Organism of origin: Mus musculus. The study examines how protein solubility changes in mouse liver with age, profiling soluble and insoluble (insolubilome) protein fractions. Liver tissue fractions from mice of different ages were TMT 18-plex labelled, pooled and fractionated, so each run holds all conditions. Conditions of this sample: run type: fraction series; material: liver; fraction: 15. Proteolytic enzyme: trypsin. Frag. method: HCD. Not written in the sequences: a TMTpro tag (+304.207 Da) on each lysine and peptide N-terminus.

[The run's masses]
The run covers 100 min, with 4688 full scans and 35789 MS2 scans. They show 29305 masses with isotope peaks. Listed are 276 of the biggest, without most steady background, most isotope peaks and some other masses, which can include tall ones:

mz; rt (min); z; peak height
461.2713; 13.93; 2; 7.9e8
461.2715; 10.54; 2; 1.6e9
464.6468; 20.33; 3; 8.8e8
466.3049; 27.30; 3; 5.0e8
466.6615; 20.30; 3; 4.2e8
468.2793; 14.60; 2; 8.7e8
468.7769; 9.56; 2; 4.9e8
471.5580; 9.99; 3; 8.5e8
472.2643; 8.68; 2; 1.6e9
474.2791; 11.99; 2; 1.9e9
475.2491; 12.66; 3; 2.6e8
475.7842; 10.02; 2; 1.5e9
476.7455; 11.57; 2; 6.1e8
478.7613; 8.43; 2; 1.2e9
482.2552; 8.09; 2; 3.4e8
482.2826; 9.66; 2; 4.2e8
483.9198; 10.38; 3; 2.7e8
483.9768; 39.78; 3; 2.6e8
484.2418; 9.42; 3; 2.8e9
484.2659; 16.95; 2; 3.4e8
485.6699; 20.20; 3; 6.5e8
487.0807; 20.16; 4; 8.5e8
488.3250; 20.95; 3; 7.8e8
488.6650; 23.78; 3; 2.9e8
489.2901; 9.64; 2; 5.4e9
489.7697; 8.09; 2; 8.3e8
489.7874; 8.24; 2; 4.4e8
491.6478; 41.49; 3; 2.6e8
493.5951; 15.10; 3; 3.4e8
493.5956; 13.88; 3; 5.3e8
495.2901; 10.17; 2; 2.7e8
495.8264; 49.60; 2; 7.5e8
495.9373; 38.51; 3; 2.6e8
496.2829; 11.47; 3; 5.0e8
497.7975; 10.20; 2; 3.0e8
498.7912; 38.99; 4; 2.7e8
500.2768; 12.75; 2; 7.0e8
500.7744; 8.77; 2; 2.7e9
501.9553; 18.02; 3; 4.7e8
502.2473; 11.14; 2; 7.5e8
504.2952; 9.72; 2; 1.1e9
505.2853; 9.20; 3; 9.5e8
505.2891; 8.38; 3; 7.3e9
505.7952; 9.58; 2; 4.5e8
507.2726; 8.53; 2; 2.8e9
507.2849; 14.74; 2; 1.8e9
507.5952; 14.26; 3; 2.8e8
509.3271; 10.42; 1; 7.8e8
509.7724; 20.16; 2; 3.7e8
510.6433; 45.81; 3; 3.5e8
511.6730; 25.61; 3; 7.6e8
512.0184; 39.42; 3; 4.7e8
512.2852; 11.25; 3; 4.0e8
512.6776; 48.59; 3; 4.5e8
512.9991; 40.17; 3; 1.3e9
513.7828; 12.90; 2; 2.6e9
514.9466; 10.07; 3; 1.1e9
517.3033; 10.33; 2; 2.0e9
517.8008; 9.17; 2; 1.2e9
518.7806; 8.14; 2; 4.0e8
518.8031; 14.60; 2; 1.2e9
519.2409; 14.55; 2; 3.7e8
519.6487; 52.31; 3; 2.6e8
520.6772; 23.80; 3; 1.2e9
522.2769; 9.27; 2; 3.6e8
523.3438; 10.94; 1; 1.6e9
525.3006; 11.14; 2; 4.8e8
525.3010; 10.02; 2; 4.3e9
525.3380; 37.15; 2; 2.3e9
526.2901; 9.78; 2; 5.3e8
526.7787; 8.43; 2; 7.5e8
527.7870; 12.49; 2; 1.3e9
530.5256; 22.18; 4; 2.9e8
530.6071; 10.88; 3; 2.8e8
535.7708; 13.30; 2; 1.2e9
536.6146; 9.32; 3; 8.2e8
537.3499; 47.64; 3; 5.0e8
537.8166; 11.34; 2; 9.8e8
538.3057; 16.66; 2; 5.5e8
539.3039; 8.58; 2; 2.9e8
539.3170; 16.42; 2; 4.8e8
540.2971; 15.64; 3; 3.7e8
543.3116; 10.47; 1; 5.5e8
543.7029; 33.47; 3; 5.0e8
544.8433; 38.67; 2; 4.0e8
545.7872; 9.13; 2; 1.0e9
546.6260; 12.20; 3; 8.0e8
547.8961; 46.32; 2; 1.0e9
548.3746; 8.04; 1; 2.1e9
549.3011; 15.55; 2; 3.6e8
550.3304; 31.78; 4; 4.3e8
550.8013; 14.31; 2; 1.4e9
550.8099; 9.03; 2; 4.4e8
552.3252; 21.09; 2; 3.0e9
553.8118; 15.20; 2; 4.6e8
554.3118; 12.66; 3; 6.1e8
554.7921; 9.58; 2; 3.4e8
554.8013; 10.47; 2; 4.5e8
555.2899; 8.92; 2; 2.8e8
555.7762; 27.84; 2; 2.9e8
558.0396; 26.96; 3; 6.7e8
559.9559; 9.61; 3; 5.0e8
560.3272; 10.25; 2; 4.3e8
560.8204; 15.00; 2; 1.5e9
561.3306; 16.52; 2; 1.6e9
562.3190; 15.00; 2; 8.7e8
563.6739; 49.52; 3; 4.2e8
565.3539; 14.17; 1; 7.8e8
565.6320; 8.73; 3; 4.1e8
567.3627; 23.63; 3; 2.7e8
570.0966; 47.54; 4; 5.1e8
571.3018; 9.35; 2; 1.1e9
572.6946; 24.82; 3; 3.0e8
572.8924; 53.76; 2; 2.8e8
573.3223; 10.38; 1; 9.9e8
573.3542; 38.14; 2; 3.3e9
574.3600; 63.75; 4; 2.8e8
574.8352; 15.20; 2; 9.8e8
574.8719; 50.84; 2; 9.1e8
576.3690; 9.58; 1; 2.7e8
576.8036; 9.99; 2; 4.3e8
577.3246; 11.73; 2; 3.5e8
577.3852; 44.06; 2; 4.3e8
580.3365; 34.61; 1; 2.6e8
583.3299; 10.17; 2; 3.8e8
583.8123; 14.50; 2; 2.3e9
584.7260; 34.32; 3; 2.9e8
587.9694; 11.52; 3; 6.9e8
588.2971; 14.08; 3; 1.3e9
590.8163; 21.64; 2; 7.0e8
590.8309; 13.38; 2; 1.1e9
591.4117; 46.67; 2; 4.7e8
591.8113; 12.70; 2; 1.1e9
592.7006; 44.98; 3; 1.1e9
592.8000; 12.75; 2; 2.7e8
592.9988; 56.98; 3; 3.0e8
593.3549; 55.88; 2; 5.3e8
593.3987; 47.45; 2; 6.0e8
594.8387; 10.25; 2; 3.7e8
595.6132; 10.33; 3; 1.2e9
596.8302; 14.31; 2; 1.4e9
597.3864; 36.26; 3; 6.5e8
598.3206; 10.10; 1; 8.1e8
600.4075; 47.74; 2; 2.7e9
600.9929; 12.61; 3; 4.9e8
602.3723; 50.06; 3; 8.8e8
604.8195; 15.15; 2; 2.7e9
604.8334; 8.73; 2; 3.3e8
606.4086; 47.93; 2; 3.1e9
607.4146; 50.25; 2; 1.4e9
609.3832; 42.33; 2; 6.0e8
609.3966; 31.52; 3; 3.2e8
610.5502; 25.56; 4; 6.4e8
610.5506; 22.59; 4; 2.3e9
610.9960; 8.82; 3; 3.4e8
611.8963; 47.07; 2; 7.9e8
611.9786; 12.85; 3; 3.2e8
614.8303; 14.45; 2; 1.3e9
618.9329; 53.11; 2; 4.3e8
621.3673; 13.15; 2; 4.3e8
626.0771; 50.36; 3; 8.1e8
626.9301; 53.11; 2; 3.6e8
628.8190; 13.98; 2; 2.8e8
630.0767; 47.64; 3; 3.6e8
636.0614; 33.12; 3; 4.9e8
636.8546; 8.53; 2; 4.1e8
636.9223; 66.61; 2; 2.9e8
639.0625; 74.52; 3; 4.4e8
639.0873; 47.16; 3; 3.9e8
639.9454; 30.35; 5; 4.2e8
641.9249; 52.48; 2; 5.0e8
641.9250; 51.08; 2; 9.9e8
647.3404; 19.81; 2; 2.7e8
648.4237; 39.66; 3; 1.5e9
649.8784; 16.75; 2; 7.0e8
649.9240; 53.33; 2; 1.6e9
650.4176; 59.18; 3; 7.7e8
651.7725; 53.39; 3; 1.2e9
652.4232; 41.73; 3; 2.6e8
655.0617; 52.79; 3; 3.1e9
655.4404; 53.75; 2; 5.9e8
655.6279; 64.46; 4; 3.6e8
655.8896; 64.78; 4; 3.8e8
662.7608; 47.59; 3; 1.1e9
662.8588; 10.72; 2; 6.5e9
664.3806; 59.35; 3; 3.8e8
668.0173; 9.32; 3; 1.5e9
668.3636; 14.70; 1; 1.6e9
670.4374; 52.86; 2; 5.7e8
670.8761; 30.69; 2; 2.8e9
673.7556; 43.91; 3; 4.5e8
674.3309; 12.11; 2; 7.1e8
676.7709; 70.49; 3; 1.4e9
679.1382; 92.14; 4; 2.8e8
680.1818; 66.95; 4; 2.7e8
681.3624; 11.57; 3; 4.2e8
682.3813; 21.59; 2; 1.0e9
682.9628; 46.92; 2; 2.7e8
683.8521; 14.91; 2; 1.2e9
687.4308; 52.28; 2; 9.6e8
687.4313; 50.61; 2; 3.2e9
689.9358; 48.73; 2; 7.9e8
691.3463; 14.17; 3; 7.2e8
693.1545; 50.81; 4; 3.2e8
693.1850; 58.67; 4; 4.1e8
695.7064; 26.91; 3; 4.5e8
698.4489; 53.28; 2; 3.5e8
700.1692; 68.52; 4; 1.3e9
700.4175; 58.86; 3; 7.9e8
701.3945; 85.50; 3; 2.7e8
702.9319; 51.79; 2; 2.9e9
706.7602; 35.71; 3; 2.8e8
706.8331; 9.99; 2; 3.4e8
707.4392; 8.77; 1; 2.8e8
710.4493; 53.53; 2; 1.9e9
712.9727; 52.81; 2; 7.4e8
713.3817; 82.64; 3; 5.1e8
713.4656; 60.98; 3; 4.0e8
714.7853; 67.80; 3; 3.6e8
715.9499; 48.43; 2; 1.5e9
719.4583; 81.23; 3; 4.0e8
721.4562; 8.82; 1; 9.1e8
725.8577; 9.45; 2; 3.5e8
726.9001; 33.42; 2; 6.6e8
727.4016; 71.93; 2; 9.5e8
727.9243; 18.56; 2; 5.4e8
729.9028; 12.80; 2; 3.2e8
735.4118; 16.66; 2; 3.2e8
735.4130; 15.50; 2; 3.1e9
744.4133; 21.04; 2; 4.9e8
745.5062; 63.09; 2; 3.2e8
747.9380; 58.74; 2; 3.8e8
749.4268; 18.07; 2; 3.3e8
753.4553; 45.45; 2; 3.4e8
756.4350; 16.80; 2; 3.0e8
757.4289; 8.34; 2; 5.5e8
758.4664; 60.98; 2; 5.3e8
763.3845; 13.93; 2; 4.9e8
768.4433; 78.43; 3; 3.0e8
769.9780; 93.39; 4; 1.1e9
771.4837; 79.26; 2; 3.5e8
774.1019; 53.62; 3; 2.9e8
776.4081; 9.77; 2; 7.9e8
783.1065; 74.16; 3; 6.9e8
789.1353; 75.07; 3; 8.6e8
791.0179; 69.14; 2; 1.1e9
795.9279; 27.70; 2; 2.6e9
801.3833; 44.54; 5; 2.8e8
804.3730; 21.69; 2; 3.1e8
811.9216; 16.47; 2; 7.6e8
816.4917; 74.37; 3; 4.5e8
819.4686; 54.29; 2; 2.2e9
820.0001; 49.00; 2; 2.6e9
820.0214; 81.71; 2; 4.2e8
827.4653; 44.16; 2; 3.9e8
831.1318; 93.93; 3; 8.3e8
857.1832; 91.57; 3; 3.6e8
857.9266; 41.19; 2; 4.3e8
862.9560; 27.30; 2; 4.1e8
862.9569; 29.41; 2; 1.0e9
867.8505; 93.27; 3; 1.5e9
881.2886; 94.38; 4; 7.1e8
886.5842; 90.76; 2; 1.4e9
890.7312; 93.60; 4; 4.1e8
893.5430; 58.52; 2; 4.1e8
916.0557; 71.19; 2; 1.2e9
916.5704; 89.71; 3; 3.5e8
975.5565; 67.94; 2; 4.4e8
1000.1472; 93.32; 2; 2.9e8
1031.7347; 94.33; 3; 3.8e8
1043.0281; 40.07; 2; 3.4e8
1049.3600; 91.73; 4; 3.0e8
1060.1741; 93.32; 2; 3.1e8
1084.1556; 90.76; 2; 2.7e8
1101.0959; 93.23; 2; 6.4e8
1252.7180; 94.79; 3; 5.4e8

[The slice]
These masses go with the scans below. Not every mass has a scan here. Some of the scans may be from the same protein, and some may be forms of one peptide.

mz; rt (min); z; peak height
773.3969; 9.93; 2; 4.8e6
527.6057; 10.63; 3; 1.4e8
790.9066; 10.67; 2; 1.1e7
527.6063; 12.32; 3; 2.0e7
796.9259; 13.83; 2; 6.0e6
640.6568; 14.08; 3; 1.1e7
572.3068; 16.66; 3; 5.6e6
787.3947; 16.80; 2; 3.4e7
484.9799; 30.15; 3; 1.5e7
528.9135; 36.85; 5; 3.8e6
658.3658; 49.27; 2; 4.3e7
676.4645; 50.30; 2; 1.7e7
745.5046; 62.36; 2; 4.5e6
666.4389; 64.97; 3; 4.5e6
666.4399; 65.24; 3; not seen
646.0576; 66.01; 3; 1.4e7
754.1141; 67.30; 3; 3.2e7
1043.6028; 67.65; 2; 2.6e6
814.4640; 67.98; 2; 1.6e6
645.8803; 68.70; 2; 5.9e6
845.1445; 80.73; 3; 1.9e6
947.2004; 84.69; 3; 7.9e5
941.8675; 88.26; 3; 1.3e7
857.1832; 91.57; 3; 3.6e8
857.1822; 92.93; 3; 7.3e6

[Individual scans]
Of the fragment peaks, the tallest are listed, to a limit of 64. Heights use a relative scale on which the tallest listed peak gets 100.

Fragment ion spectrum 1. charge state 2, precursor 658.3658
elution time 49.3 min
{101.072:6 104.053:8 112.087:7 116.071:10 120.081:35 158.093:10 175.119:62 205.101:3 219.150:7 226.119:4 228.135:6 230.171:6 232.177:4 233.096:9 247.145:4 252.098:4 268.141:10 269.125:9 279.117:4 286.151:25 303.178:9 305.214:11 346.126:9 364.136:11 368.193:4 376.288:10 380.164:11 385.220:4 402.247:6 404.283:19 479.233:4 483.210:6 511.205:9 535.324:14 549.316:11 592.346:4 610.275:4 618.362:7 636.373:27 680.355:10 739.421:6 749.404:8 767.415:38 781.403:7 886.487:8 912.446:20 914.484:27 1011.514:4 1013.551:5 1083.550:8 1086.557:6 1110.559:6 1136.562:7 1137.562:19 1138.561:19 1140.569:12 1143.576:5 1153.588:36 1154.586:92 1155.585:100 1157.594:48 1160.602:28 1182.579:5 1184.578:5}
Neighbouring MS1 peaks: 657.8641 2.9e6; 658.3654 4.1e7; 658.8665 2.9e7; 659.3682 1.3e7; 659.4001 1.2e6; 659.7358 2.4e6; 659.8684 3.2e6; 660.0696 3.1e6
Labelled peaks: 101.072 = immonium Q, 104.053 = immonium M, 112.087 = immonium R-NH3, 120.081 = immonium F, 158.093 = y1-NH3, 175.119 = y1, 286.151 = y2-NH3, 303.178 = y2, 305.214 = tag ion, 346.126 = internal-MTM-H2O, 364.136 = internal-MTM, 376.288 = a1, 380.164 = internal-TMF, 385.220 = y3-NH3, 402.247 = y3, 404.283 = b1, 479.233 = internal-TMFV, 511.205 = internal-MTMF, 535.324 = b2, 549.316 = y4, 618.362 = b3-H2O, 636.373 = b3, 680.355 = y5, 739.421 = a4, 749.404 = b4-H2O, 767.415 = b4, 781.403 = y6, 886.487 = a5, 912.446 = y7, 914.484 = b5, 1013.551 = b6
Sequences that fit: {"VMTMFVQR": "99%"}
Source protein: X-ray repair cross-complementing protein 5 (Xrcc5, P27641)

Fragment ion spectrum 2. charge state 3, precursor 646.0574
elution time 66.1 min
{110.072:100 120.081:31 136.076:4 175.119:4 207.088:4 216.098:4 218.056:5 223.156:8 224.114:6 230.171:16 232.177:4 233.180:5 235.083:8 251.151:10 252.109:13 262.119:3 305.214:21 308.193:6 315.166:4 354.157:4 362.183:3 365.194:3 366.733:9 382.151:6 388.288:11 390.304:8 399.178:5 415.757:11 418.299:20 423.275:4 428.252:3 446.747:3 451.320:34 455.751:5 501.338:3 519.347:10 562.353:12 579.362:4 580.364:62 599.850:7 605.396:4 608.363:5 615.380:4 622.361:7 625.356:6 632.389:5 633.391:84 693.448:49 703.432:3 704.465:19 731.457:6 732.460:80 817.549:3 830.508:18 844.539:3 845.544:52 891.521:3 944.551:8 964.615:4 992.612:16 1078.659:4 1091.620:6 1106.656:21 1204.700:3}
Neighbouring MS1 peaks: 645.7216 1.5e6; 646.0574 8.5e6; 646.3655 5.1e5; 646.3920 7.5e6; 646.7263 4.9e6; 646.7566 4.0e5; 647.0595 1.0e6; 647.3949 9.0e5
Labelled peaks: 110.072 = immonium H, 120.081 = immonium F, 216.098 = internal-TN, 223.156 = internal-HL-CO, 224.114 = internal-NH-CO, 251.151 = internal-HL, 252.109 = internal-NH, 262.119 = internal-FN, 305.214 = tag ion, 315.166 = internal-TNV, 365.194 = internal-NHL, 390.304 = a1, 399.178 = internal-FNH, 415.757 = y4++, 418.299 = b1, 428.252 = internal-TNVL, 451.320 = y1, 501.338 = b2-H2O, 519.347 = b2, 562.353 = y2-H2O, 580.364 = y2, 605.396 = a3, 615.380 = b3-H2O, 622.361 = b8++, 633.391 = b3, 693.448 = y3, 704.465 = a4, 732.460 = b4, 817.549 = a5, 830.508 = y4, 845.544 = b5, 944.551 = y5, 964.615 = a6, 992.612 = b6, 1078.659 = a7, 1091.620 = y6, 1106.656 = b7, 1204.700 = y7
Sequences that fit: {"LTNVLFNHLEK": "99%"}
Source protein: RNA polymerase II-associated protein 3 (Rpap3, Q9D706)

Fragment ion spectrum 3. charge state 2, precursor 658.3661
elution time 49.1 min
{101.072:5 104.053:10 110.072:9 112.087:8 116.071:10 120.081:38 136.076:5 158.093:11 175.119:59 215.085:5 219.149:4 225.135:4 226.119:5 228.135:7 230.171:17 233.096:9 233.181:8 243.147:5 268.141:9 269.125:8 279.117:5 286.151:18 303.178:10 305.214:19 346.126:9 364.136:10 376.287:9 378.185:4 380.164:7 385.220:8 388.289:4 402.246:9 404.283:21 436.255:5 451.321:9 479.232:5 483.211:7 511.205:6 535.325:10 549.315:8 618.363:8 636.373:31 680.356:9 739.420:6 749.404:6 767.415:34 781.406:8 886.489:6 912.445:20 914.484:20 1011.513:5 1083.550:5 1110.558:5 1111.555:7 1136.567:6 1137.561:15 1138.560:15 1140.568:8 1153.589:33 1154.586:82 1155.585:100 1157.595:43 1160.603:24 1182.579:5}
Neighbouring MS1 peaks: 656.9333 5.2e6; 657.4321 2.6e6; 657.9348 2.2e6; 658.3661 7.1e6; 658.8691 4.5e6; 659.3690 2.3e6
The same precursor as scan 1 and at about the same time. The peaks in common include that scan's b5, y1, y2, y3, y4, y5, y6 and y7.
Labelled peaks: 101.072 = immonium Q, 104.053 = immonium M, 112.087 = immonium R-NH3, 120.081 = immonium F, 158.093 = y1-NH3, 175.119 = y1, 286.151 = y2-NH3, 303.178 = y2, 305.214 = tag ion, 346.126 = internal-MTM-H2O, 364.136 = internal-MTM, 376.287 = a1, 378.185 = internal-MFV, 380.164 = internal-TMF, 385.220 = y3-NH3, 402.246 = y3, 404.283 = b1, 479.232 = internal-TMFV, 511.205 = internal-MTMF, 535.325 = b2, 549.315 = y4, 618.363 = b3-H2O, 636.373 = b3, 680.356 = y5, 739.420 = a4, 749.404 = b4-H2O, 767.415 = b4, 781.406 = y6, 886.489 = a5, 912.445 = y7, 914.484 = b5
Sequences that fit: {"VMTMFVQR": "99%"}
Source protein: X-ray repair cross-complementing protein 5 (Xrcc5, P27641)

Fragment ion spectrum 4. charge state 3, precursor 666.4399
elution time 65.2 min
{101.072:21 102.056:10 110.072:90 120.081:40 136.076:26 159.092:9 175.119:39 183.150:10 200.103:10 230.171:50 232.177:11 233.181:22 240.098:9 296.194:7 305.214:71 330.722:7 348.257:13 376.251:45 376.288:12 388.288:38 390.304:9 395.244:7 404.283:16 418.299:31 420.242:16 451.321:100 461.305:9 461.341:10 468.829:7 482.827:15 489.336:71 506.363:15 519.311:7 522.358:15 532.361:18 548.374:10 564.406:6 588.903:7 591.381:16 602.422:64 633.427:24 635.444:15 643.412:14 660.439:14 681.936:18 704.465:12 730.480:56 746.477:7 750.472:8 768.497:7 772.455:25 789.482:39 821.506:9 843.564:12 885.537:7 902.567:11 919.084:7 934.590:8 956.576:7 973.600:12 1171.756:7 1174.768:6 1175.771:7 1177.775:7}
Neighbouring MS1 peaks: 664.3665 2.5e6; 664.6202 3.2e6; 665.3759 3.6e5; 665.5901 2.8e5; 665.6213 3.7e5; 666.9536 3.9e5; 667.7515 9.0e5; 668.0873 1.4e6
Labelled peaks: 101.072 = immonium Q, 305.214 = tag ion, 376.288 = a1, 404.283 = b1, 451.321 = y1, 482.827 = b3++, 522.358 = y2, 532.361 = b4++, 588.903 = b5++, 635.444 = y3, 660.439 = parent-H2O+++, 681.936 = b7++, 750.472 = y4, 821.506 = y5, 934.590 = y6
Sequences that fit: {"VKQVLADIAK": "99%"}
Source protein: La-related protein 7 (Larp7, Q05CL8)

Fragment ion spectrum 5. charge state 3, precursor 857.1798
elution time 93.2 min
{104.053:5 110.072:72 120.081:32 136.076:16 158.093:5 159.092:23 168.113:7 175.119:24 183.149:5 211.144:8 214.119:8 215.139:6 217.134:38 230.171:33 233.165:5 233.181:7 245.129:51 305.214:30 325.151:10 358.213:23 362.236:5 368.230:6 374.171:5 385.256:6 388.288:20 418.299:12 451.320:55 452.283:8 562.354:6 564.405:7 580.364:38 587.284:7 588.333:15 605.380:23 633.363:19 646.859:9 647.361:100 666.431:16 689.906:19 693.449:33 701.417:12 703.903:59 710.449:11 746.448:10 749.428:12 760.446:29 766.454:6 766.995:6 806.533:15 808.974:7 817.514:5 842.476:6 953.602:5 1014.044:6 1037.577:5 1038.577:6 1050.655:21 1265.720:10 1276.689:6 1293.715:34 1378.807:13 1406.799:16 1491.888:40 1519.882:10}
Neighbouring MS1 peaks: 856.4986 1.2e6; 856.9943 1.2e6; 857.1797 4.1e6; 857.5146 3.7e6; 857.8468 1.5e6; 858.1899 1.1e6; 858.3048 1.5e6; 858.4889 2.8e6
Labelled peaks: 120.081 = immonium F, 183.149 = internal-IP-CO, 211.144 = internal-IP, 215.139 = internal-TI, 217.134 = internal-PF-CO, 245.129 = internal-PF, 305.214 = tag ion, 358.213 = internal-IPF, 451.320 = y1, 452.283 = b1, 562.354 = y2-H2O, 580.364 = y2, 647.361 = b9++, 693.449 = y3, 703.903 = b10++, 749.428 = b4-NH3, 760.446 = b11++, 766.454 = b4, 806.533 = y4, 808.974 = b12++, 953.602 = y5, 1050.655 = y6, 1265.720 = a9, 1276.689 = b9-NH3, 1293.715 = b9, 1378.807 = a10, 1406.799 = b10, 1491.888 = a11, 1519.882 = b11
Sequences that fit: {"FSARPSTIELIPFIIEK": "99%"}
Source protein: 2-hydroxyacyl-CoA lyase 1 (Hacl1, Q9QXE0)

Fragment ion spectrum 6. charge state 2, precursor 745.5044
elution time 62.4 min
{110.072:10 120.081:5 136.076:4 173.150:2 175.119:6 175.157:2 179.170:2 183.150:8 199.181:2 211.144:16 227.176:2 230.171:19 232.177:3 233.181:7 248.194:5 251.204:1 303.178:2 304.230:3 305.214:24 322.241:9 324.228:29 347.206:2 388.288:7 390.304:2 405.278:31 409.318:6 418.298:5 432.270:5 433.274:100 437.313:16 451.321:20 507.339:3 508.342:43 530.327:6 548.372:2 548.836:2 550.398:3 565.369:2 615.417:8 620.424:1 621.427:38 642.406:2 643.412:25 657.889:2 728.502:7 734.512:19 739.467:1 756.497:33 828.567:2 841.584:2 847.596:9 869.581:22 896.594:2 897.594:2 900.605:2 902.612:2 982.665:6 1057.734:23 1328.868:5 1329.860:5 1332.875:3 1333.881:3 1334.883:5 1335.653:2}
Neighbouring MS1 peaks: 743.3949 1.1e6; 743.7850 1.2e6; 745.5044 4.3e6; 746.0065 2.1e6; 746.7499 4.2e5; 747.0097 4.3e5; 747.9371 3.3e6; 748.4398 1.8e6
Labelled peaks: 183.150 = internal-PL-CO, 199.181 = internal-LL-CO, 211.144 = internal-PL, 227.176 = internal-LL, 305.214 = tag ion, 324.228 = internal-PLL, 405.278 = a1, 433.274 = b1, 437.313 = internal-PLLI, 451.321 = y1, 508.342 = y2, 530.327 = b2, 550.398 = internal-PLLII, 615.417 = a3, 621.427 = y3, 643.412 = b3, 728.502 = a4, 734.512 = y4, 739.467 = b4-NH3, 756.497 = b4, 841.584 = a5, 847.596 = y5, 869.581 = b5, 982.665 = b6, 1057.734 = y7
Sequences that fit: {"QPLLIIGK": "99%"}
Source protein: 2-hydroxyacyl-CoA lyase 1 (Hacl1, Q9QXE0)

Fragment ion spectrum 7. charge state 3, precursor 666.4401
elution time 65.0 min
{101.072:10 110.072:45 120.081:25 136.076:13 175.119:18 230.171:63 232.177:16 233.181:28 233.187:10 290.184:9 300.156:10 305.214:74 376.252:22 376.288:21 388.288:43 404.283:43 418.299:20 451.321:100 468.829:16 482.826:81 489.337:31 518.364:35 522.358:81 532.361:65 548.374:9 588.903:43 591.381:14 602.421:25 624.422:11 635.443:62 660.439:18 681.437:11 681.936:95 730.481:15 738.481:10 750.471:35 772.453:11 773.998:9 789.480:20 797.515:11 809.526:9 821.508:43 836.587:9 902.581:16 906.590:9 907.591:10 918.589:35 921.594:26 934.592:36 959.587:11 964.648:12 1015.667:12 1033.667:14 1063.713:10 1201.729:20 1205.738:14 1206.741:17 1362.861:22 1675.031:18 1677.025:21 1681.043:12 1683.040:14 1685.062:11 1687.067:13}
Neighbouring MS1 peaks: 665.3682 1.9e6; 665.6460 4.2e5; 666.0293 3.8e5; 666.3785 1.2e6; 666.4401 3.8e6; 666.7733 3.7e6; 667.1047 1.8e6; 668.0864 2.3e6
The same precursor as scan 4 and at about the same time. The peaks in common include scan 4's b5++, b7++, y1, y2, y3, y4, y5 and y6.
Labelled peaks: 101.072 = immonium Q, 300.156 = internal-LAD, 305.214 = tag ion, 376.288 = a1, 404.283 = b1, 451.321 = y1, 482.826 = b3++, 522.358 = y2, 532.361 = b4++, 588.903 = b5++, 624.422 = b6++, 635.443 = y3, 660.439 = parent-H2O+++, 681.936 = b7++, 738.481 = b8++, 750.471 = y4, 773.998 = b9++, 797.515 = y9++, 821.508 = y5, 836.587 = b2, 934.592 = y6, 964.648 = b3, 1033.667 = y7, 1063.713 = b4, 1362.861 = b7
Sequences that fit: {"VKQVLADIAK": "99%"}
Source protein: La-related protein 7 (Larp7, Q05CL8)

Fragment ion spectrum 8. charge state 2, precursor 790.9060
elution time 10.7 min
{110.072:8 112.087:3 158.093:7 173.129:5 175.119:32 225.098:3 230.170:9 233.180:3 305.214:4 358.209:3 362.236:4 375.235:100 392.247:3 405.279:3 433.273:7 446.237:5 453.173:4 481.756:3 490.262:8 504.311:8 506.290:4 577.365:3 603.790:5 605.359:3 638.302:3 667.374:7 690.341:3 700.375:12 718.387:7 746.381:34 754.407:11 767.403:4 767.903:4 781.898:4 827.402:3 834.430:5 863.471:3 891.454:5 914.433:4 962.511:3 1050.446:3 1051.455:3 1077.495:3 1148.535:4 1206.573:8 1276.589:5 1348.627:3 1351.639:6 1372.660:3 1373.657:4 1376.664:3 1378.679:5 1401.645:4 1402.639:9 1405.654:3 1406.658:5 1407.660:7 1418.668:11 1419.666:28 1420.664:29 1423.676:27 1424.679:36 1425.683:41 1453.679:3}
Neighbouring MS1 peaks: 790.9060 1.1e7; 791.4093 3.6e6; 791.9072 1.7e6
Labelled peaks: 110.072 = immonium H, 112.087 = immonium R-NH3, 158.093 = y1-NH3, 175.119 = y1, 225.098 = internal-SH, 305.214 = tag ion, 358.209 = y3-NH3, 362.236 = b1, 375.235 = y3, 405.279 = a2, 433.273 = b2, 446.237 = b6++, 453.173 = internal-HAED, 481.756 = b7++, 490.262 = y4, 504.311 = b3, 603.790 = b9++, 638.302 = b10-H2O++, 667.374 = b4, 690.341 = y6, 754.407 = b5, 781.898 = parent-H2O++, 827.402 = y7, 914.433 = y8, 962.511 = b7, 1077.495 = y9, 1148.535 = y10, 1206.573 = b9
Sequences that fit: {"GAAYSHAEDSIR": "99%"}
Source protein: 2-hydroxyacyl-CoA lyase 1 (Hacl1, Q9QXE0)

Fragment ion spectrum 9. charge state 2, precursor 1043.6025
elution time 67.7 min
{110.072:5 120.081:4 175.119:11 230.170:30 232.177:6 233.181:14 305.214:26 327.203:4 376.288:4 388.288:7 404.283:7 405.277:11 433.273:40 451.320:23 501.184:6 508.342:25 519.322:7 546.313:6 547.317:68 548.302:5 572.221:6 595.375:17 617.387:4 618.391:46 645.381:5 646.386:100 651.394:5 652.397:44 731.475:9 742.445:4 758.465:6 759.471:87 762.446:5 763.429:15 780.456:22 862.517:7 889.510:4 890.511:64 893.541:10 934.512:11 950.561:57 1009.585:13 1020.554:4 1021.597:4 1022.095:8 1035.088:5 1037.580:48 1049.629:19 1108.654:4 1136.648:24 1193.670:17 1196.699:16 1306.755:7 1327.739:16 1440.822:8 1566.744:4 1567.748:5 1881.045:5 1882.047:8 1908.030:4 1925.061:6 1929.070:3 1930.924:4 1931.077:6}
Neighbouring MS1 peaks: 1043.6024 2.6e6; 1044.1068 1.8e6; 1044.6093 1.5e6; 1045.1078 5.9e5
Labelled peaks: 120.081 = immonium F, 305.214 = tag ion, 327.203 = internal-NVI, 405.277 = a1, 433.273 = b1, 451.320 = y1, 508.342 = y2, 519.322 = a2, 547.317 = b2, 595.375 = y3, 618.391 = a3, 646.386 = b3, 652.397 = y4, 731.475 = a4, 742.445 = b4-NH3, 759.471 = b4, 762.446 = y5-H2O, 763.429 = y5-NH3, 780.456 = y5, 862.517 = a5, 890.511 = b5, 893.541 = y6, 950.561 = y7, 1009.585 = a6, 1020.554 = b6-NH3, 1035.088 = parent-NH3++, 1037.580 = b6, 1049.629 = y8, 1108.654 = a7, 1136.648 = b7, 1193.670 = b8, 1196.699 = y9, 1306.755 = b9, 1327.739 = y10, 1440.822 = y11
Sequences that fit: {"QNVIMFVGLQGSGK": "99%"}
Source protein: Signal recognition particle subunit SRP54 (Srp54, P14576)

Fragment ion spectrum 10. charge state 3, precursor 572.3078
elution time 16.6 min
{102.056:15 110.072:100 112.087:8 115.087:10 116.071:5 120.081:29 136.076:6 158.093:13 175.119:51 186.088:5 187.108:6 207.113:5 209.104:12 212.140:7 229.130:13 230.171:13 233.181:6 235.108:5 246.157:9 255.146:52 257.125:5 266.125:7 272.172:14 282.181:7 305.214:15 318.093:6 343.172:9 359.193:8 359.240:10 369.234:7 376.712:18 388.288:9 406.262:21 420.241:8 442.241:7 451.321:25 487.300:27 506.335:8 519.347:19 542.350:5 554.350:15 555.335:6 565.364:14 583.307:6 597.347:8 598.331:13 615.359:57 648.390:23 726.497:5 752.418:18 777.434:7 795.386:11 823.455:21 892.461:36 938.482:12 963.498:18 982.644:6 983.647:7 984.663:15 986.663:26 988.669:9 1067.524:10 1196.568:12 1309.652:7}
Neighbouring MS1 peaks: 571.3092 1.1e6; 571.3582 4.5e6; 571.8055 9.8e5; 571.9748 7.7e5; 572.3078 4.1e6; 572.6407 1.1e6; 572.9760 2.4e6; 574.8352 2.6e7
Labelled peaks: 102.056 = immonium E, 110.072 = immonium H, 112.087 = immonium R-NH3, 158.093 = y1-NH3, 175.119 = y1, 209.104 = internal-AH, 229.130 = y2-NH3, 246.157 = y2, 257.125 = internal-QQ, 266.125 = internal-HQ, 305.214 = tag ion, 359.240 = y3, 376.712 = y6++, 406.262 = b1, 487.300 = y4, 519.347 = b2, 598.331 = y5-NH3, 615.359 = y5, 648.390 = b3, 752.418 = y6, 777.434 = b4, 823.455 = y7, 892.461 = b5, 938.482 = y8, 963.498 = b6, 1067.524 = y9, 1196.568 = y10, 1309.652 = y11
Sequences that fit: {"TLEEDAHQQIAR": "99%"}
Source protein: Phenazine biosynthesis-like domain-containing protein 1 (Pbld1, Q9DCG6)

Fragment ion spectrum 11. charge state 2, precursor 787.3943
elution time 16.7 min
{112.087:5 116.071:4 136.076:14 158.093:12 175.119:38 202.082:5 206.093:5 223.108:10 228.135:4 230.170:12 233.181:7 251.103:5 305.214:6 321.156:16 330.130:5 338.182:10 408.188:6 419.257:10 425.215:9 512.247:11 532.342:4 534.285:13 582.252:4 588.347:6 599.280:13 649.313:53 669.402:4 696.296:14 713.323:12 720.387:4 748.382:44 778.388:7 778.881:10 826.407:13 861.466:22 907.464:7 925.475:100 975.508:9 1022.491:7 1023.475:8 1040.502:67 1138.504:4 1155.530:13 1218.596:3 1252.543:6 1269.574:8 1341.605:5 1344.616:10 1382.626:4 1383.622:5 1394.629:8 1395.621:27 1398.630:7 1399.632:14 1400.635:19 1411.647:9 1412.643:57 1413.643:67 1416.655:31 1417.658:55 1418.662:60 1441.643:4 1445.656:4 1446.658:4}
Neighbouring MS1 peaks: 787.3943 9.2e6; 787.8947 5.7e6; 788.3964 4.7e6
Labelled peaks: 112.087 = immonium R-NH3, 136.076 = immonium Y, 158.093 = y1-NH3, 175.119 = y1, 202.082 = internal-NS, 223.108 = internal-SY-CO, 228.135 = internal-IN, 251.103 = internal-SY, 305.214 = tag ion, 321.156 = y2-NH3, 330.130 = internal-DDV, 338.182 = y2, 408.188 = y3-NH3, 419.257 = b1, 425.215 = y3, 512.247 = y4, 534.285 = b2, 582.252 = y5-NH3, 599.280 = y5, 649.313 = b3, 696.296 = y6-NH3, 713.323 = y6, 720.387 = a4, 748.382 = b4, 778.388 = parent-H2O++, 778.881 = parent-NH3++, 826.407 = y7, 861.466 = b5, 907.464 = y8-H2O, 925.475 = y8, 975.508 = b6, 1022.491 = y9-H2O, 1023.475 = y9-NH3, 1040.502 = y9, 1138.504 = y10-NH3, 1155.530 = y10, 1218.596 = b9-H2O
Sequences that fit: {"NDDVINSSSYR": "99%"}
Source protein: Acyl-coenzyme A synthetase ACSM5, mitochondrial (Acsm5, Q8BGA8)

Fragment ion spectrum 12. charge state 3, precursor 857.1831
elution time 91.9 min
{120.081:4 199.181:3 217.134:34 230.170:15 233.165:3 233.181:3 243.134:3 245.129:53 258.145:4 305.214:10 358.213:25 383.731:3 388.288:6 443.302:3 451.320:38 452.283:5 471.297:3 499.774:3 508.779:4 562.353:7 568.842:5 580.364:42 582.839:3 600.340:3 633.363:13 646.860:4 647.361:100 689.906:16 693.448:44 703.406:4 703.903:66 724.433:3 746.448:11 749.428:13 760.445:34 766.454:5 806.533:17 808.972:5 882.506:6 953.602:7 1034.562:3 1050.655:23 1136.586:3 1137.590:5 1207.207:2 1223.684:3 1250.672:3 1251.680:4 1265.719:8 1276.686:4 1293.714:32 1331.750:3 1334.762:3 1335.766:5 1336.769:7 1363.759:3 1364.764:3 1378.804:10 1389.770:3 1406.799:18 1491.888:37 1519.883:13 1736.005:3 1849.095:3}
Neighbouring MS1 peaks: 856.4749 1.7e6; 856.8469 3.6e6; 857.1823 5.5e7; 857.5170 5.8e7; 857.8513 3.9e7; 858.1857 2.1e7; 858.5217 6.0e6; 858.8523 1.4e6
The same precursor as scan 5. Shared peaks include that scan's b11++, b12++, y1, y2, y3, y4, y5 and y6.
Labelled peaks: 120.081 = immonium F, 217.134 = internal-PF-CO, 243.134 = internal-IE, 245.129 = internal-PF, 305.214 = tag ion, 358.213 = internal-IPF, 383.731 = b4++, 451.320 = y1, 452.283 = b1, 471.297 = internal-LIPF, 562.353 = y2-H2O, 580.364 = y2, 582.839 = b8++, 600.340 = internal-PFIIE, 647.361 = b9++, 693.448 = y3, 703.903 = b10++, 749.428 = b4-NH3, 760.445 = b11++, 766.454 = b4, 806.533 = y4, 808.972 = b12++, 882.506 = b13++, 953.602 = y5, 1034.562 = b7-NH3, 1050.655 = y6, 1265.719 = a9, 1276.686 = b9-NH3, 1293.714 = b9, 1378.804 = a10, 1389.770 = b10-NH3, 1406.799 = b10, 1491.888 = a11, 1519.883 = b11
Sequences that fit: {"FSARPSTIELIPFIIEK": "99%"}
Source protein: 2-hydroxyacyl-CoA lyase 1 (Hacl1, Q9QXE0)

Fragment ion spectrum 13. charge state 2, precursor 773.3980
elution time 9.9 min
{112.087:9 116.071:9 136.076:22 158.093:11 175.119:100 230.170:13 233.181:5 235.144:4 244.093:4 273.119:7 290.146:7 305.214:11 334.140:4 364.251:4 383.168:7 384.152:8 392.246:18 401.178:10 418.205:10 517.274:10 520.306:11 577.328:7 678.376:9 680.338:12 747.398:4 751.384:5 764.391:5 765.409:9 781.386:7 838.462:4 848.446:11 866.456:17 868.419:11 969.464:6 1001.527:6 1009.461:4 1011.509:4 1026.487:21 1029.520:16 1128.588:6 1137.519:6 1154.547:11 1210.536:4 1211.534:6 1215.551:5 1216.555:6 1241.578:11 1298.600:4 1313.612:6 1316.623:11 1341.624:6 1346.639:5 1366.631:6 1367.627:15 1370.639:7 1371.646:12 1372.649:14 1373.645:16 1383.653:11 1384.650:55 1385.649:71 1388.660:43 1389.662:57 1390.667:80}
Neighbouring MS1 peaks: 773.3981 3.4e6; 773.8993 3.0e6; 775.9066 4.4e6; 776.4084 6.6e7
Labelled peaks: 112.087 = immonium R-NH3, 136.076 = immonium Y, 158.093 = y1-NH3, 175.119 = y1, 244.093 = internal-QD, 273.119 = y2-NH3, 290.146 = y2, 305.214 = tag ion, 364.251 = a1, 392.246 = b1, 401.178 = y3-NH3, 418.205 = y3, 517.274 = y4, 520.306 = b2, 577.328 = b3, 678.376 = b4, 680.338 = y5, 747.398 = b5-H2O, 764.391 = parent-H2O++, 765.409 = b5, 781.386 = y6, 838.462 = a6, 848.446 = b6-H2O, 866.456 = b6, 868.419 = y7, 969.464 = y8, 1001.527 = a7, 1009.461 = y9-NH3, 1011.509 = b7-H2O, 1026.487 = y9, 1029.520 = b7, 1128.588 = b8, 1137.519 = y10-NH3, 1154.547 = y10
Sequences that fit: {"SQGTSTYVQDR": "99%"}
Source protein: Cordon-bleu protein-like 1 (Cobll1, Q3UMF0)

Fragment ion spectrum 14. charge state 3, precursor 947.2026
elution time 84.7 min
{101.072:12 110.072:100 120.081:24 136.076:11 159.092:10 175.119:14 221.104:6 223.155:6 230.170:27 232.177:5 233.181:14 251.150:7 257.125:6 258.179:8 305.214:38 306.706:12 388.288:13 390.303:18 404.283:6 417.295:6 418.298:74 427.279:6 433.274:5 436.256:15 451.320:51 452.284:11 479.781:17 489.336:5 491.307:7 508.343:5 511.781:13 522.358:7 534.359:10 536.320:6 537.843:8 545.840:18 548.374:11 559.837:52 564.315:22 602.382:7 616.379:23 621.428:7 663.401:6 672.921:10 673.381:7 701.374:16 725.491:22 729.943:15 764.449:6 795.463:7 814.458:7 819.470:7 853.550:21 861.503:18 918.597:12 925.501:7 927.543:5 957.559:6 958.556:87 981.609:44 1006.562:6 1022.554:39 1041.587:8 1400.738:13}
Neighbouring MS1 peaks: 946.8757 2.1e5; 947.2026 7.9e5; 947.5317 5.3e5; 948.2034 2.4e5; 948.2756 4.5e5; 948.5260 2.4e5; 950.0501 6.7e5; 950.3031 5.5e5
Labelled peaks: 101.072 = immonium Q, 110.072 = immonium H, 223.155 = internal-HI-CO, 251.150 = internal-HI, 257.125 = internal-QQ, 305.214 = tag ion, 390.303 = a1, 418.298 = b1, 436.256 = internal-PPIQ, 451.320 = y1, 479.781 = y6-CH4SO++, 511.781 = y6++, 534.359 = y2-CH4SO, 559.837 = b7++, 564.315 = internal-PPIQQ, 616.379 = b8++, 663.401 = y3-CH4SO, 672.921 = b9++, 701.374 = internal-PPIQQH, 725.491 = b4, 729.943 = b10++, 764.449 = y4-CH4SO, 795.463 = b11++, 853.550 = b5, 861.503 = y5-CH4SO, 925.501 = y5, 958.556 = y6-CH4SO, 981.609 = b6, 1022.554 = y6
Sequences that fit: {"LPPIQQHILNMLDPPTEM[+15.9949]K": "99%"}
Source protein: X-ray repair cross-complementing protein 5 (Xrcc5, P27641)

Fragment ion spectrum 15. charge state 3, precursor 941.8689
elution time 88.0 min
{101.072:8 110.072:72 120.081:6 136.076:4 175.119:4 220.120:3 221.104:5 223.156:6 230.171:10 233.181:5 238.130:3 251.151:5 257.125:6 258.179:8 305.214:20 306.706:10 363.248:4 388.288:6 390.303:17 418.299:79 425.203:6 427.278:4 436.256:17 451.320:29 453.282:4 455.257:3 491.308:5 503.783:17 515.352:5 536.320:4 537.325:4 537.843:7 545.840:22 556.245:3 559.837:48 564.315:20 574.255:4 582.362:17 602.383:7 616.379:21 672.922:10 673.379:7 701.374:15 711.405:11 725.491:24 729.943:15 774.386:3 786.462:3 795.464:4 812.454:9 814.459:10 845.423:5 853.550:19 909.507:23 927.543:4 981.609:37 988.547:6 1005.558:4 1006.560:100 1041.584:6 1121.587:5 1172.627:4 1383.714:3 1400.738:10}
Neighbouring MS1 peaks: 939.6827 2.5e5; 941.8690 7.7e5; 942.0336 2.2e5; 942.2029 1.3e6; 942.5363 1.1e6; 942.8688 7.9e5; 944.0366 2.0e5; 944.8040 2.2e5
Compared with scan 14, this peptide measures about 16.00 Da lighter. Recurring here: that scan's b5, b6, b7++, b8++, b9++, b10++, b11++ and y1. Shifted by that mass, divided by the ion's charge: scan 14's y5 to 909.507, y6 to 1006.560, y6++ to 503.783.
Labelled peaks: 101.072 = immonium Q, 110.072 = immonium H, 223.156 = internal-HI-CO, 251.151 = internal-HI, 257.125 = internal-QQ, 305.214 = tag ion, 390.303 = a1, 418.299 = b1, 425.203 = internal-PPTE, 436.256 = internal-PPIQ, 451.320 = y1, 455.257 = y5++, 503.783 = y6++, 515.352 = b2, 556.245 = internal-PPTEM, 559.837 = b7++, 564.315 = internal-PPIQQ, 582.362 = y2, 616.379 = b8++, 672.922 = b9++, 701.374 = internal-PPIQQH, 711.405 = y3, 725.491 = b4, 729.943 = b10++, 786.462 = b11-H2O++, 795.464 = b11++, 812.454 = y4, 853.550 = b5, 909.507 = y5, 981.609 = b6, 988.547 = y6-H2O, 1006.560 = y6, 1121.587 = y7
Sequences that fit: {"LPPIQQHILNMLDPPTEMK": "99%"}
Source protein: X-ray repair cross-complementing protein 5 (Xrcc5, P27641)

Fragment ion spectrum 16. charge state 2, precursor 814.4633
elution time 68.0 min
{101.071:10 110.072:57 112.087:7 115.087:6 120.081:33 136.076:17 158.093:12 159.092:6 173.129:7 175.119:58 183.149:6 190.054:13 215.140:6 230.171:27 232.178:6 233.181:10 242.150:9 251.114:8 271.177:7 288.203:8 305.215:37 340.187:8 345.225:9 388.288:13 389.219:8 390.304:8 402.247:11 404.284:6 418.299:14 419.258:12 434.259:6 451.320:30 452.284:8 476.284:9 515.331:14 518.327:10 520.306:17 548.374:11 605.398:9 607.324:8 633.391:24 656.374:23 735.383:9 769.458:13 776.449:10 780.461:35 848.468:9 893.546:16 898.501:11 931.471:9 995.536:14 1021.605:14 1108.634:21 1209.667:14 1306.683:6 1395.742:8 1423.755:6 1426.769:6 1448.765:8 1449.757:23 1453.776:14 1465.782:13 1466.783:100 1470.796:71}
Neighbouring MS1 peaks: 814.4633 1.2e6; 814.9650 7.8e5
Labelled peaks: 101.071 = immonium Q, 112.087 = immonium R-NH3, 120.081 = immonium F, 158.093 = y1-NH3, 175.119 = y1, 271.177 = y2-NH3, 288.203 = y2, 305.215 = tag ion, 389.219 = internal-FLQ, 419.258 = b1, 476.284 = y4, 520.306 = b2, 605.398 = a3, 607.324 = y5, 633.391 = b3, 735.383 = y6, 780.461 = b4, 848.468 = y7, 893.546 = b5, 995.536 = y8, 1021.605 = b6, 1209.667 = y10
Sequences that fit: {"NTLFLQMTSLR": "50%", "NTLFLQMTSIR": "50%"}
Source protein: Immunoglobulin heavy variable 5-17 (Ighv5-17, A0A075B5R1)

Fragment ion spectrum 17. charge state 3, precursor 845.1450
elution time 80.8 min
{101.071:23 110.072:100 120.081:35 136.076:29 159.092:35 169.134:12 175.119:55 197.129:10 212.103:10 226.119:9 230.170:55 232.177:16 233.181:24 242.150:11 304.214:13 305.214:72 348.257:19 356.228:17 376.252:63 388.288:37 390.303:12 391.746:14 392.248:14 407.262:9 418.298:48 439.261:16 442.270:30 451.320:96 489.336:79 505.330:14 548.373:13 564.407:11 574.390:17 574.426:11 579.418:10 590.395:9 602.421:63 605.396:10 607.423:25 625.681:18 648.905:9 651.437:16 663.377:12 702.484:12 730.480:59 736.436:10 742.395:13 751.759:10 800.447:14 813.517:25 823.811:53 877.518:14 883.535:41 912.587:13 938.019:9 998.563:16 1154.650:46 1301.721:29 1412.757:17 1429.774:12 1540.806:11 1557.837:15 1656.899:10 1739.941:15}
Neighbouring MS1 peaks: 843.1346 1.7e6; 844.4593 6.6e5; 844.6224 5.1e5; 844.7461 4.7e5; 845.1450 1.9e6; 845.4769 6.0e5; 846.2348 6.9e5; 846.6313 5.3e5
Labelled peaks: 101.071 = immonium Q, 120.081 = immonium F, 175.119 = y1, 242.150 = internal-LQ, 304.214 = y2++, 305.214 = tag ion, 348.257 = a1, 376.252 = b1, 442.270 = y4++, 489.336 = b2, 574.426 = a3, 590.395 = y2-NH3, 602.421 = b3, 607.423 = y2, 702.484 = a4, 730.480 = b4, 813.517 = b5-CH4SO, 823.811 = parent-CH4SO+++, 877.518 = b5, 883.535 = y4, 912.587 = b6-CH4SO, 998.563 = y5, 1154.650 = y7, 1301.721 = y8, 1412.757 = y9-NH3, 1429.774 = y9, 1540.806 = y10-NH3, 1557.837 = y10, 1656.899 = y11, 1739.941 = y12-CH4SO
Sequences that fit: {"ALLQM[+15.9949]VQQFGVDFEKR": "99%"}
Source protein: Dynamin-2 (Dnm2, P39054)

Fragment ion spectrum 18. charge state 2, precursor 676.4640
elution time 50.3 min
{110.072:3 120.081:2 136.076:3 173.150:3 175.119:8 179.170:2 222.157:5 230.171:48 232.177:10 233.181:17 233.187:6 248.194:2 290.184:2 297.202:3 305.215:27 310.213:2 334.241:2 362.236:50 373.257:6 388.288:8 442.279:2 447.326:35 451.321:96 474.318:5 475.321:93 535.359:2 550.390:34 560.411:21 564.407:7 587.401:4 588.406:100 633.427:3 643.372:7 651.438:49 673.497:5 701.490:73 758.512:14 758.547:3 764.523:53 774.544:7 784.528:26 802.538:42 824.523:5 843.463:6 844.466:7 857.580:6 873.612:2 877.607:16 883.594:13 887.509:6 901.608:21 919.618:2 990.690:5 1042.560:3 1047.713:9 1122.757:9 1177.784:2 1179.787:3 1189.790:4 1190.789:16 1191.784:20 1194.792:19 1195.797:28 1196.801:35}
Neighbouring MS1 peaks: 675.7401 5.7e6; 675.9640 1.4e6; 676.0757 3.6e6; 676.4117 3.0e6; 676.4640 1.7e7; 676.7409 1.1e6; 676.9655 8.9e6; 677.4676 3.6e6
Labelled peaks: 305.215 = tag ion, 334.241 = a1, 362.236 = b1, 447.326 = a2, 451.321 = y1, 475.321 = b2, 550.390 = y2, 560.411 = a3, 588.406 = b3, 633.427 = y3-H2O, 651.438 = y3, 673.497 = a4, 701.490 = b4, 764.523 = y4, 774.544 = a5, 784.528 = b5-H2O, 802.538 = b5, 873.612 = a6, 877.607 = y5, 883.594 = b6-H2O, 901.608 = b6, 990.690 = y6
Sequences that fit: {"GLILTVK": "99%"}
Source protein: Phenazine biosynthesis-like domain-containing protein 1 (Pbld1, Q9DCG6) (or a close relative)

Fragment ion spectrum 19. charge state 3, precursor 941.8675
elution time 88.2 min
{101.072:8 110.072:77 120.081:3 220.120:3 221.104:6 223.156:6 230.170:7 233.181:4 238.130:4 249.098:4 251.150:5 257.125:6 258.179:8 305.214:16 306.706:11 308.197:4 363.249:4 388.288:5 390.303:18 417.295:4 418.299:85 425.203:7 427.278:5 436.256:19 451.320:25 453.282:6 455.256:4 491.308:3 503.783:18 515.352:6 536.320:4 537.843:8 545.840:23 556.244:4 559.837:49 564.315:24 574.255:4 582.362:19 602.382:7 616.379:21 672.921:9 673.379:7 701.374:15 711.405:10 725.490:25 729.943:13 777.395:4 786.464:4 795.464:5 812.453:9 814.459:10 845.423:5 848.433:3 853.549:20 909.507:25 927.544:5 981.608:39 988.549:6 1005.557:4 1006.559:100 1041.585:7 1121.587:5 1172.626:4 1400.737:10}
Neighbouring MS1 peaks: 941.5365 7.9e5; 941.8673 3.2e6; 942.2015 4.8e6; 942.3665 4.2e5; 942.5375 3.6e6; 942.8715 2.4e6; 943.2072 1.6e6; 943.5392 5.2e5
Same precursor as scan 15 and at about the same time. The peaks in common include scan 15's y2, y3, y4, y5, y5++, y6, y6++ and y7.
Labelled peaks: 101.072 = immonium Q, 110.072 = immonium H, 223.156 = internal-HI-CO, 251.150 = internal-HI, 257.125 = internal-QQ, 305.214 = tag ion, 308.197 = internal-PPI, 390.303 = a1, 418.299 = b1, 425.203 = internal-PPTE, 436.256 = internal-PPIQ, 451.320 = y1, 455.256 = y5++, 503.783 = y6++, 515.352 = b2, 556.244 = internal-PPTEM, 559.837 = b7++, 564.315 = internal-PPIQQ, 582.362 = y2, 616.379 = b8++, 672.921 = b9++, 701.374 = internal-PPIQQH, 711.405 = y3, 725.490 = b4, 729.943 = b10++, 786.464 = b11-H2O++, 795.464 = b11++, 812.453 = y4, 853.549 = b5, 909.507 = y5, 981.608 = b6, 988.549 = y6-H2O, 1006.559 = y6, 1121.587 = y7
Sequences that fit: {"LPPIQQHILNMLDPPTEMK": "99%"}
Source protein: X-ray repair cross-complementing protein 5 (Xrcc5, P27641)

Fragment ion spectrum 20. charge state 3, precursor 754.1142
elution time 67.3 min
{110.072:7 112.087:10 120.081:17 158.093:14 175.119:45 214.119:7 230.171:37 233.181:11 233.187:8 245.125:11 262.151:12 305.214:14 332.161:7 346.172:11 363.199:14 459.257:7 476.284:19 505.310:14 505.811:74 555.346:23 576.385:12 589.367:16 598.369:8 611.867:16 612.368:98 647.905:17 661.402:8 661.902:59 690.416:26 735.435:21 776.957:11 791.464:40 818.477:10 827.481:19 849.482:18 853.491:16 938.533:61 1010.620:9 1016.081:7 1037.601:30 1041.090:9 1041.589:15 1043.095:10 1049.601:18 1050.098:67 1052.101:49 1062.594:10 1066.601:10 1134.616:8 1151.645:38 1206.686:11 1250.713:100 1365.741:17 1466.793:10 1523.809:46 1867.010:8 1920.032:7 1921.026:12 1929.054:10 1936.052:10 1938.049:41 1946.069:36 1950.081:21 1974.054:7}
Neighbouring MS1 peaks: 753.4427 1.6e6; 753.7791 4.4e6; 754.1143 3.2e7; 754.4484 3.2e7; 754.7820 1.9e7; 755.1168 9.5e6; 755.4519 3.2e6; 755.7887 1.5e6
Labelled peaks: 112.087 = immonium R-NH3, 120.081 = immonium F, 158.093 = y1-NH3, 175.119 = y1, 214.119 = internal-VN, 245.125 = y2-NH3, 262.151 = y2, 305.214 = tag ion, 346.172 = y3-NH3, 363.199 = y3, 459.257 = y4-NH3, 476.284 = y4, 505.811 = b4++, 555.346 = b5++, 589.367 = y5, 612.368 = b6++, 661.902 = b7++, 690.416 = y6, 735.435 = b8++, 776.957 = b9-H2O++, 791.464 = y7, 827.481 = b10-H2O++, 938.533 = y8, 1010.620 = b4, 1037.601 = y9, 1134.616 = y10-NH3, 1151.645 = y10, 1250.713 = y11, 1365.741 = y12, 1466.793 = y13, 1523.809 = y14
Sequences that fit: {"KGTDVNVFTTILTSR": "99%"}
Source protein: Annexin A1 (Anxa1, P10107)

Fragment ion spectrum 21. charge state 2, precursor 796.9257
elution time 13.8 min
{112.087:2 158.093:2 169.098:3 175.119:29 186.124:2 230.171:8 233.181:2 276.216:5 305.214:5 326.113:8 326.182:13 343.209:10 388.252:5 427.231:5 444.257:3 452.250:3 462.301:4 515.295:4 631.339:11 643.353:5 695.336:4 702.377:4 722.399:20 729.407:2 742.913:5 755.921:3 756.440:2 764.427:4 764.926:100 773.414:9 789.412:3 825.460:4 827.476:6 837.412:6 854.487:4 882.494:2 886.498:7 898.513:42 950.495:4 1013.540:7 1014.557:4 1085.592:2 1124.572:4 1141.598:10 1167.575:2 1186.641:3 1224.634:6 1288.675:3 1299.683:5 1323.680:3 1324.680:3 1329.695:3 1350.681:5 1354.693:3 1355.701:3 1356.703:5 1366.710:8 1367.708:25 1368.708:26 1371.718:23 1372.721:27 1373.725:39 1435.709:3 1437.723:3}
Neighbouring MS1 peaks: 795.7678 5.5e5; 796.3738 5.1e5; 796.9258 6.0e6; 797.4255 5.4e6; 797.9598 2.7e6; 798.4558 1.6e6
Labelled peaks: 112.087 = immonium R-NH3, 158.093 = y1-NH3, 175.119 = y1, 305.214 = tag ion, 326.182 = y3-NH3, 343.209 = y3, 427.231 = y4-NH3, 444.257 = y4, 452.250 = b1, 515.295 = y5, 631.339 = b3-CH4SO, 643.353 = y6, 695.336 = b3, 702.377 = b4-CH4SO, 756.440 = y7, 764.926 = parent-CH4SO++, 773.414 = b5-CH4SO, 827.476 = y8, 837.412 = b5, 886.498 = b6-CH4SO, 898.513 = y9, 950.495 = b6, 1013.540 = y10, 1014.557 = b7-CH4SO, 1085.592 = b8-CH4SO, 1124.572 = y11-NH3, 1141.598 = y11, 1186.641 = b9-CH4SO
Sequences that fit: {"M[+15.9949]QDAAIQATPAR": "99%"}
Source protein: Cordon-bleu protein-like 1 (Cobll1, Q3UMF0)

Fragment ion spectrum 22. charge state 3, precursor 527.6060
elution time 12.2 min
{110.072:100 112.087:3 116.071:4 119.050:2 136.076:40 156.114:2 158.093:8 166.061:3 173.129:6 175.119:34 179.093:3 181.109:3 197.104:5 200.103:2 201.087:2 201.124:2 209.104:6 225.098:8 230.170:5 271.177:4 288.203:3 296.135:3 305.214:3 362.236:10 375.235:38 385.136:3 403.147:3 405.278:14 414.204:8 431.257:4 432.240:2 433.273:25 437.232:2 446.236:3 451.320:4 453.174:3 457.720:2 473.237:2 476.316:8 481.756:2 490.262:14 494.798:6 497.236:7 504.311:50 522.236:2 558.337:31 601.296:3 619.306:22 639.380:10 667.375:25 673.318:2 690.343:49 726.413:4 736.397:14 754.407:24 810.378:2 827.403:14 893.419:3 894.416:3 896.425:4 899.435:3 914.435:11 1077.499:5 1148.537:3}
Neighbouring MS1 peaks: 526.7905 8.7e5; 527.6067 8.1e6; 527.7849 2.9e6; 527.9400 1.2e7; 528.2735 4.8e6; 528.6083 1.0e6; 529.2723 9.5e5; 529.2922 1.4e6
The same neutral mass as scan 8, at another charge, but 2 min later. The peaks in common include that scan's y1, y3, y4, y6, y7, y8, y9 and y10.
Labelled peaks: 110.072 = immonium H, 112.087 = immonium R-NH3, 136.076 = immonium Y, 158.093 = y1-NH3, 173.129 = internal-SI-CO, 175.119 = y1, 181.109 = internal-HA-CO, 197.104 = internal-SH-CO, 201.087 = internal-AE, 201.124 = internal-SI, 209.104 = internal-HA, 225.098 = internal-SH, 271.177 = y2-NH3, 288.203 = y2, 296.135 = internal-SHA, 305.214 = tag ion, 362.236 = b1, 375.235 = y3, 403.147 = internal-AEDS, 405.278 = a2, 414.204 = y7++, 433.273 = b2, 437.232 = b6-H2O++, 446.236 = b6++, 453.174 = internal-HAED, 457.720 = y8++, 473.237 = y4-NH3, 476.316 = a3, 481.756 = b7++, 490.262 = y4, 504.311 = b3, 601.296 = y5-H2O, 619.306 = y5, 639.380 = a4, 667.375 = b4, 673.318 = y6-NH3, 690.343 = y6, 726.413 = a5, 736.397 = b5-H2O, 754.407 = b5, 810.378 = y7-NH3, 827.403 = y7, 896.425 = y8-H2O, 914.435 = y8, 1077.499 = y9, 1148.537 = y10
Sequences that fit: {"GAAYSHAEDSIR": "99%"}
Source protein: 2-hydroxyacyl-CoA lyase 1 (Hacl1, Q9QXE0)

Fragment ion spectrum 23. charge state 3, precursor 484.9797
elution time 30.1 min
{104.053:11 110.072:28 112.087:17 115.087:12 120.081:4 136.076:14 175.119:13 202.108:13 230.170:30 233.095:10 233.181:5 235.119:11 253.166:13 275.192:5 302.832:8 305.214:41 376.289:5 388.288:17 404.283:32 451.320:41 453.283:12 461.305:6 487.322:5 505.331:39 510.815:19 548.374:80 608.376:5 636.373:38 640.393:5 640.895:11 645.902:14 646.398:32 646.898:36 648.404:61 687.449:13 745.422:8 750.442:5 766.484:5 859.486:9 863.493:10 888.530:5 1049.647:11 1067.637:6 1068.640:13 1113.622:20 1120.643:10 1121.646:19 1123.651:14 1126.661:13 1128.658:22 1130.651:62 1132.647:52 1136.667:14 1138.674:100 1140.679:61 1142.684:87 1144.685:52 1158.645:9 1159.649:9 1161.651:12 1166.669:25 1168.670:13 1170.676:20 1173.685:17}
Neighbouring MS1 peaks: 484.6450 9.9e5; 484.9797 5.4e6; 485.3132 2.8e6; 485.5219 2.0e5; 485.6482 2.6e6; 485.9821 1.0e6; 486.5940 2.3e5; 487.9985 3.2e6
Labelled peaks: 104.053 = immonium M, 112.087 = immonium R-NH3, 305.214 = tag ion, 376.289 = a1, 404.283 = b1, 451.320 = y1, 453.283 = b5++, 487.322 = b2-H2O, 505.331 = b2, 548.374 = y2, 608.376 = a3, 636.373 = b3, 687.449 = y3-NH3, 888.530 = b5-NH3, 1049.647 = y6
Sequences that fit: {"VTMLRPK": "99%"}
Source protein: Double-strand break repair protein MRE11 (Mre11, Q61216)

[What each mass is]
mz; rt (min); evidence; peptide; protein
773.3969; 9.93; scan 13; SQGTSTYVQDR; Cobll1
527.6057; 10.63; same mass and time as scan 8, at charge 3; GAAYSHAEDSIR; Hacl1
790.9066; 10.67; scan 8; GAAYSHAEDSIR; Hacl1
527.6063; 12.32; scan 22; GAAYSHAEDSIR; Hacl1
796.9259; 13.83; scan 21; M[+15.9949]QDAAIQATPAR; Cobll1
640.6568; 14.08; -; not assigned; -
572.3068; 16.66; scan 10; TLEEDAHQQIAR; Pbld1
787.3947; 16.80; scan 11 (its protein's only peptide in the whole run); NDDVINSSSYR; Acsm5 (rests on one peptide)
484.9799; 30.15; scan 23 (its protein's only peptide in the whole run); VTMLRPK; Mre11 (rests on one peptide)
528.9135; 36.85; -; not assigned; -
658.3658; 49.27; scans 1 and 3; VMTMFVQR; Xrcc5
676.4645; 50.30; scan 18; GLILTVK; Pbld1 (or a close relative)
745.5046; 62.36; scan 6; QPLLIIGK; Hacl1
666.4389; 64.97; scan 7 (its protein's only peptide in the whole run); VKQVLADIAK; Larp7 (rests on one peptide)
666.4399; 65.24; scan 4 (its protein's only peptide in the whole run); VKQVLADIAK; Larp7 (rests on one peptide)
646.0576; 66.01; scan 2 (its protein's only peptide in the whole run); LTNVLFNHLEK; Rpap3 (rests on one peptide)
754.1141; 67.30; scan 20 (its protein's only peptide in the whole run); KGTDVNVFTTILTSR; Anxa1 (rests on one peptide)
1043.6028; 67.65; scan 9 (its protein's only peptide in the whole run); QNVIMFVGLQGSGK; Srp54 (rests on one peptide)
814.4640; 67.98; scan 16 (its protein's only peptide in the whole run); NTLFLQMTSLR (I or L uncertain); Ighv5-17 (rests on one peptide)
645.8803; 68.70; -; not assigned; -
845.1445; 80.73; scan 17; ALLQM[+15.9949]VQQFGVDFEKR; Dnm2
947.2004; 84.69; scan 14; LPPIQQHILNMLDPPTEM[+15.9949]K; Xrcc5
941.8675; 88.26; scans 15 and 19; LPPIQQHILNMLDPPTEMK; Xrcc5
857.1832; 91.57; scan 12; FSARPSTIELIPFIIEK; Hacl1
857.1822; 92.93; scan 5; FSARPSTIELIPFIIEK; Hacl1

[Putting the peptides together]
- Scans 1, 3, 14, 15 and 19: 2 peptides of X-ray repair cross-complementing protein 5 (Xrcc5, P27641). These scans cover residues 37-44 and 505-523 of its 732 residues.
- Scans 5, 6, 8, 12 and 22: 3 peptides of 2-hydroxyacyl-CoA lyase 1 (Hacl1, Q9QXE0). These scans cover residues 140-156 and 218-237 of its 581 residues.
- Scans 10 and 18: 2 peptides of Phenazine biosynthesis-like domain-containing protein 1 (Pbld1, Q9DCG6). These scans cover residues 29-40 and 195-201 of its 288 residues. 1 of the peptides could also come from a close relative.
- Scans 13 and 21: 2 peptides of Cordon-bleu protein-like 1 (Cobll1, Q3UMF0). These scans cover residues 683-694 and 743-753 of its 1273 residues.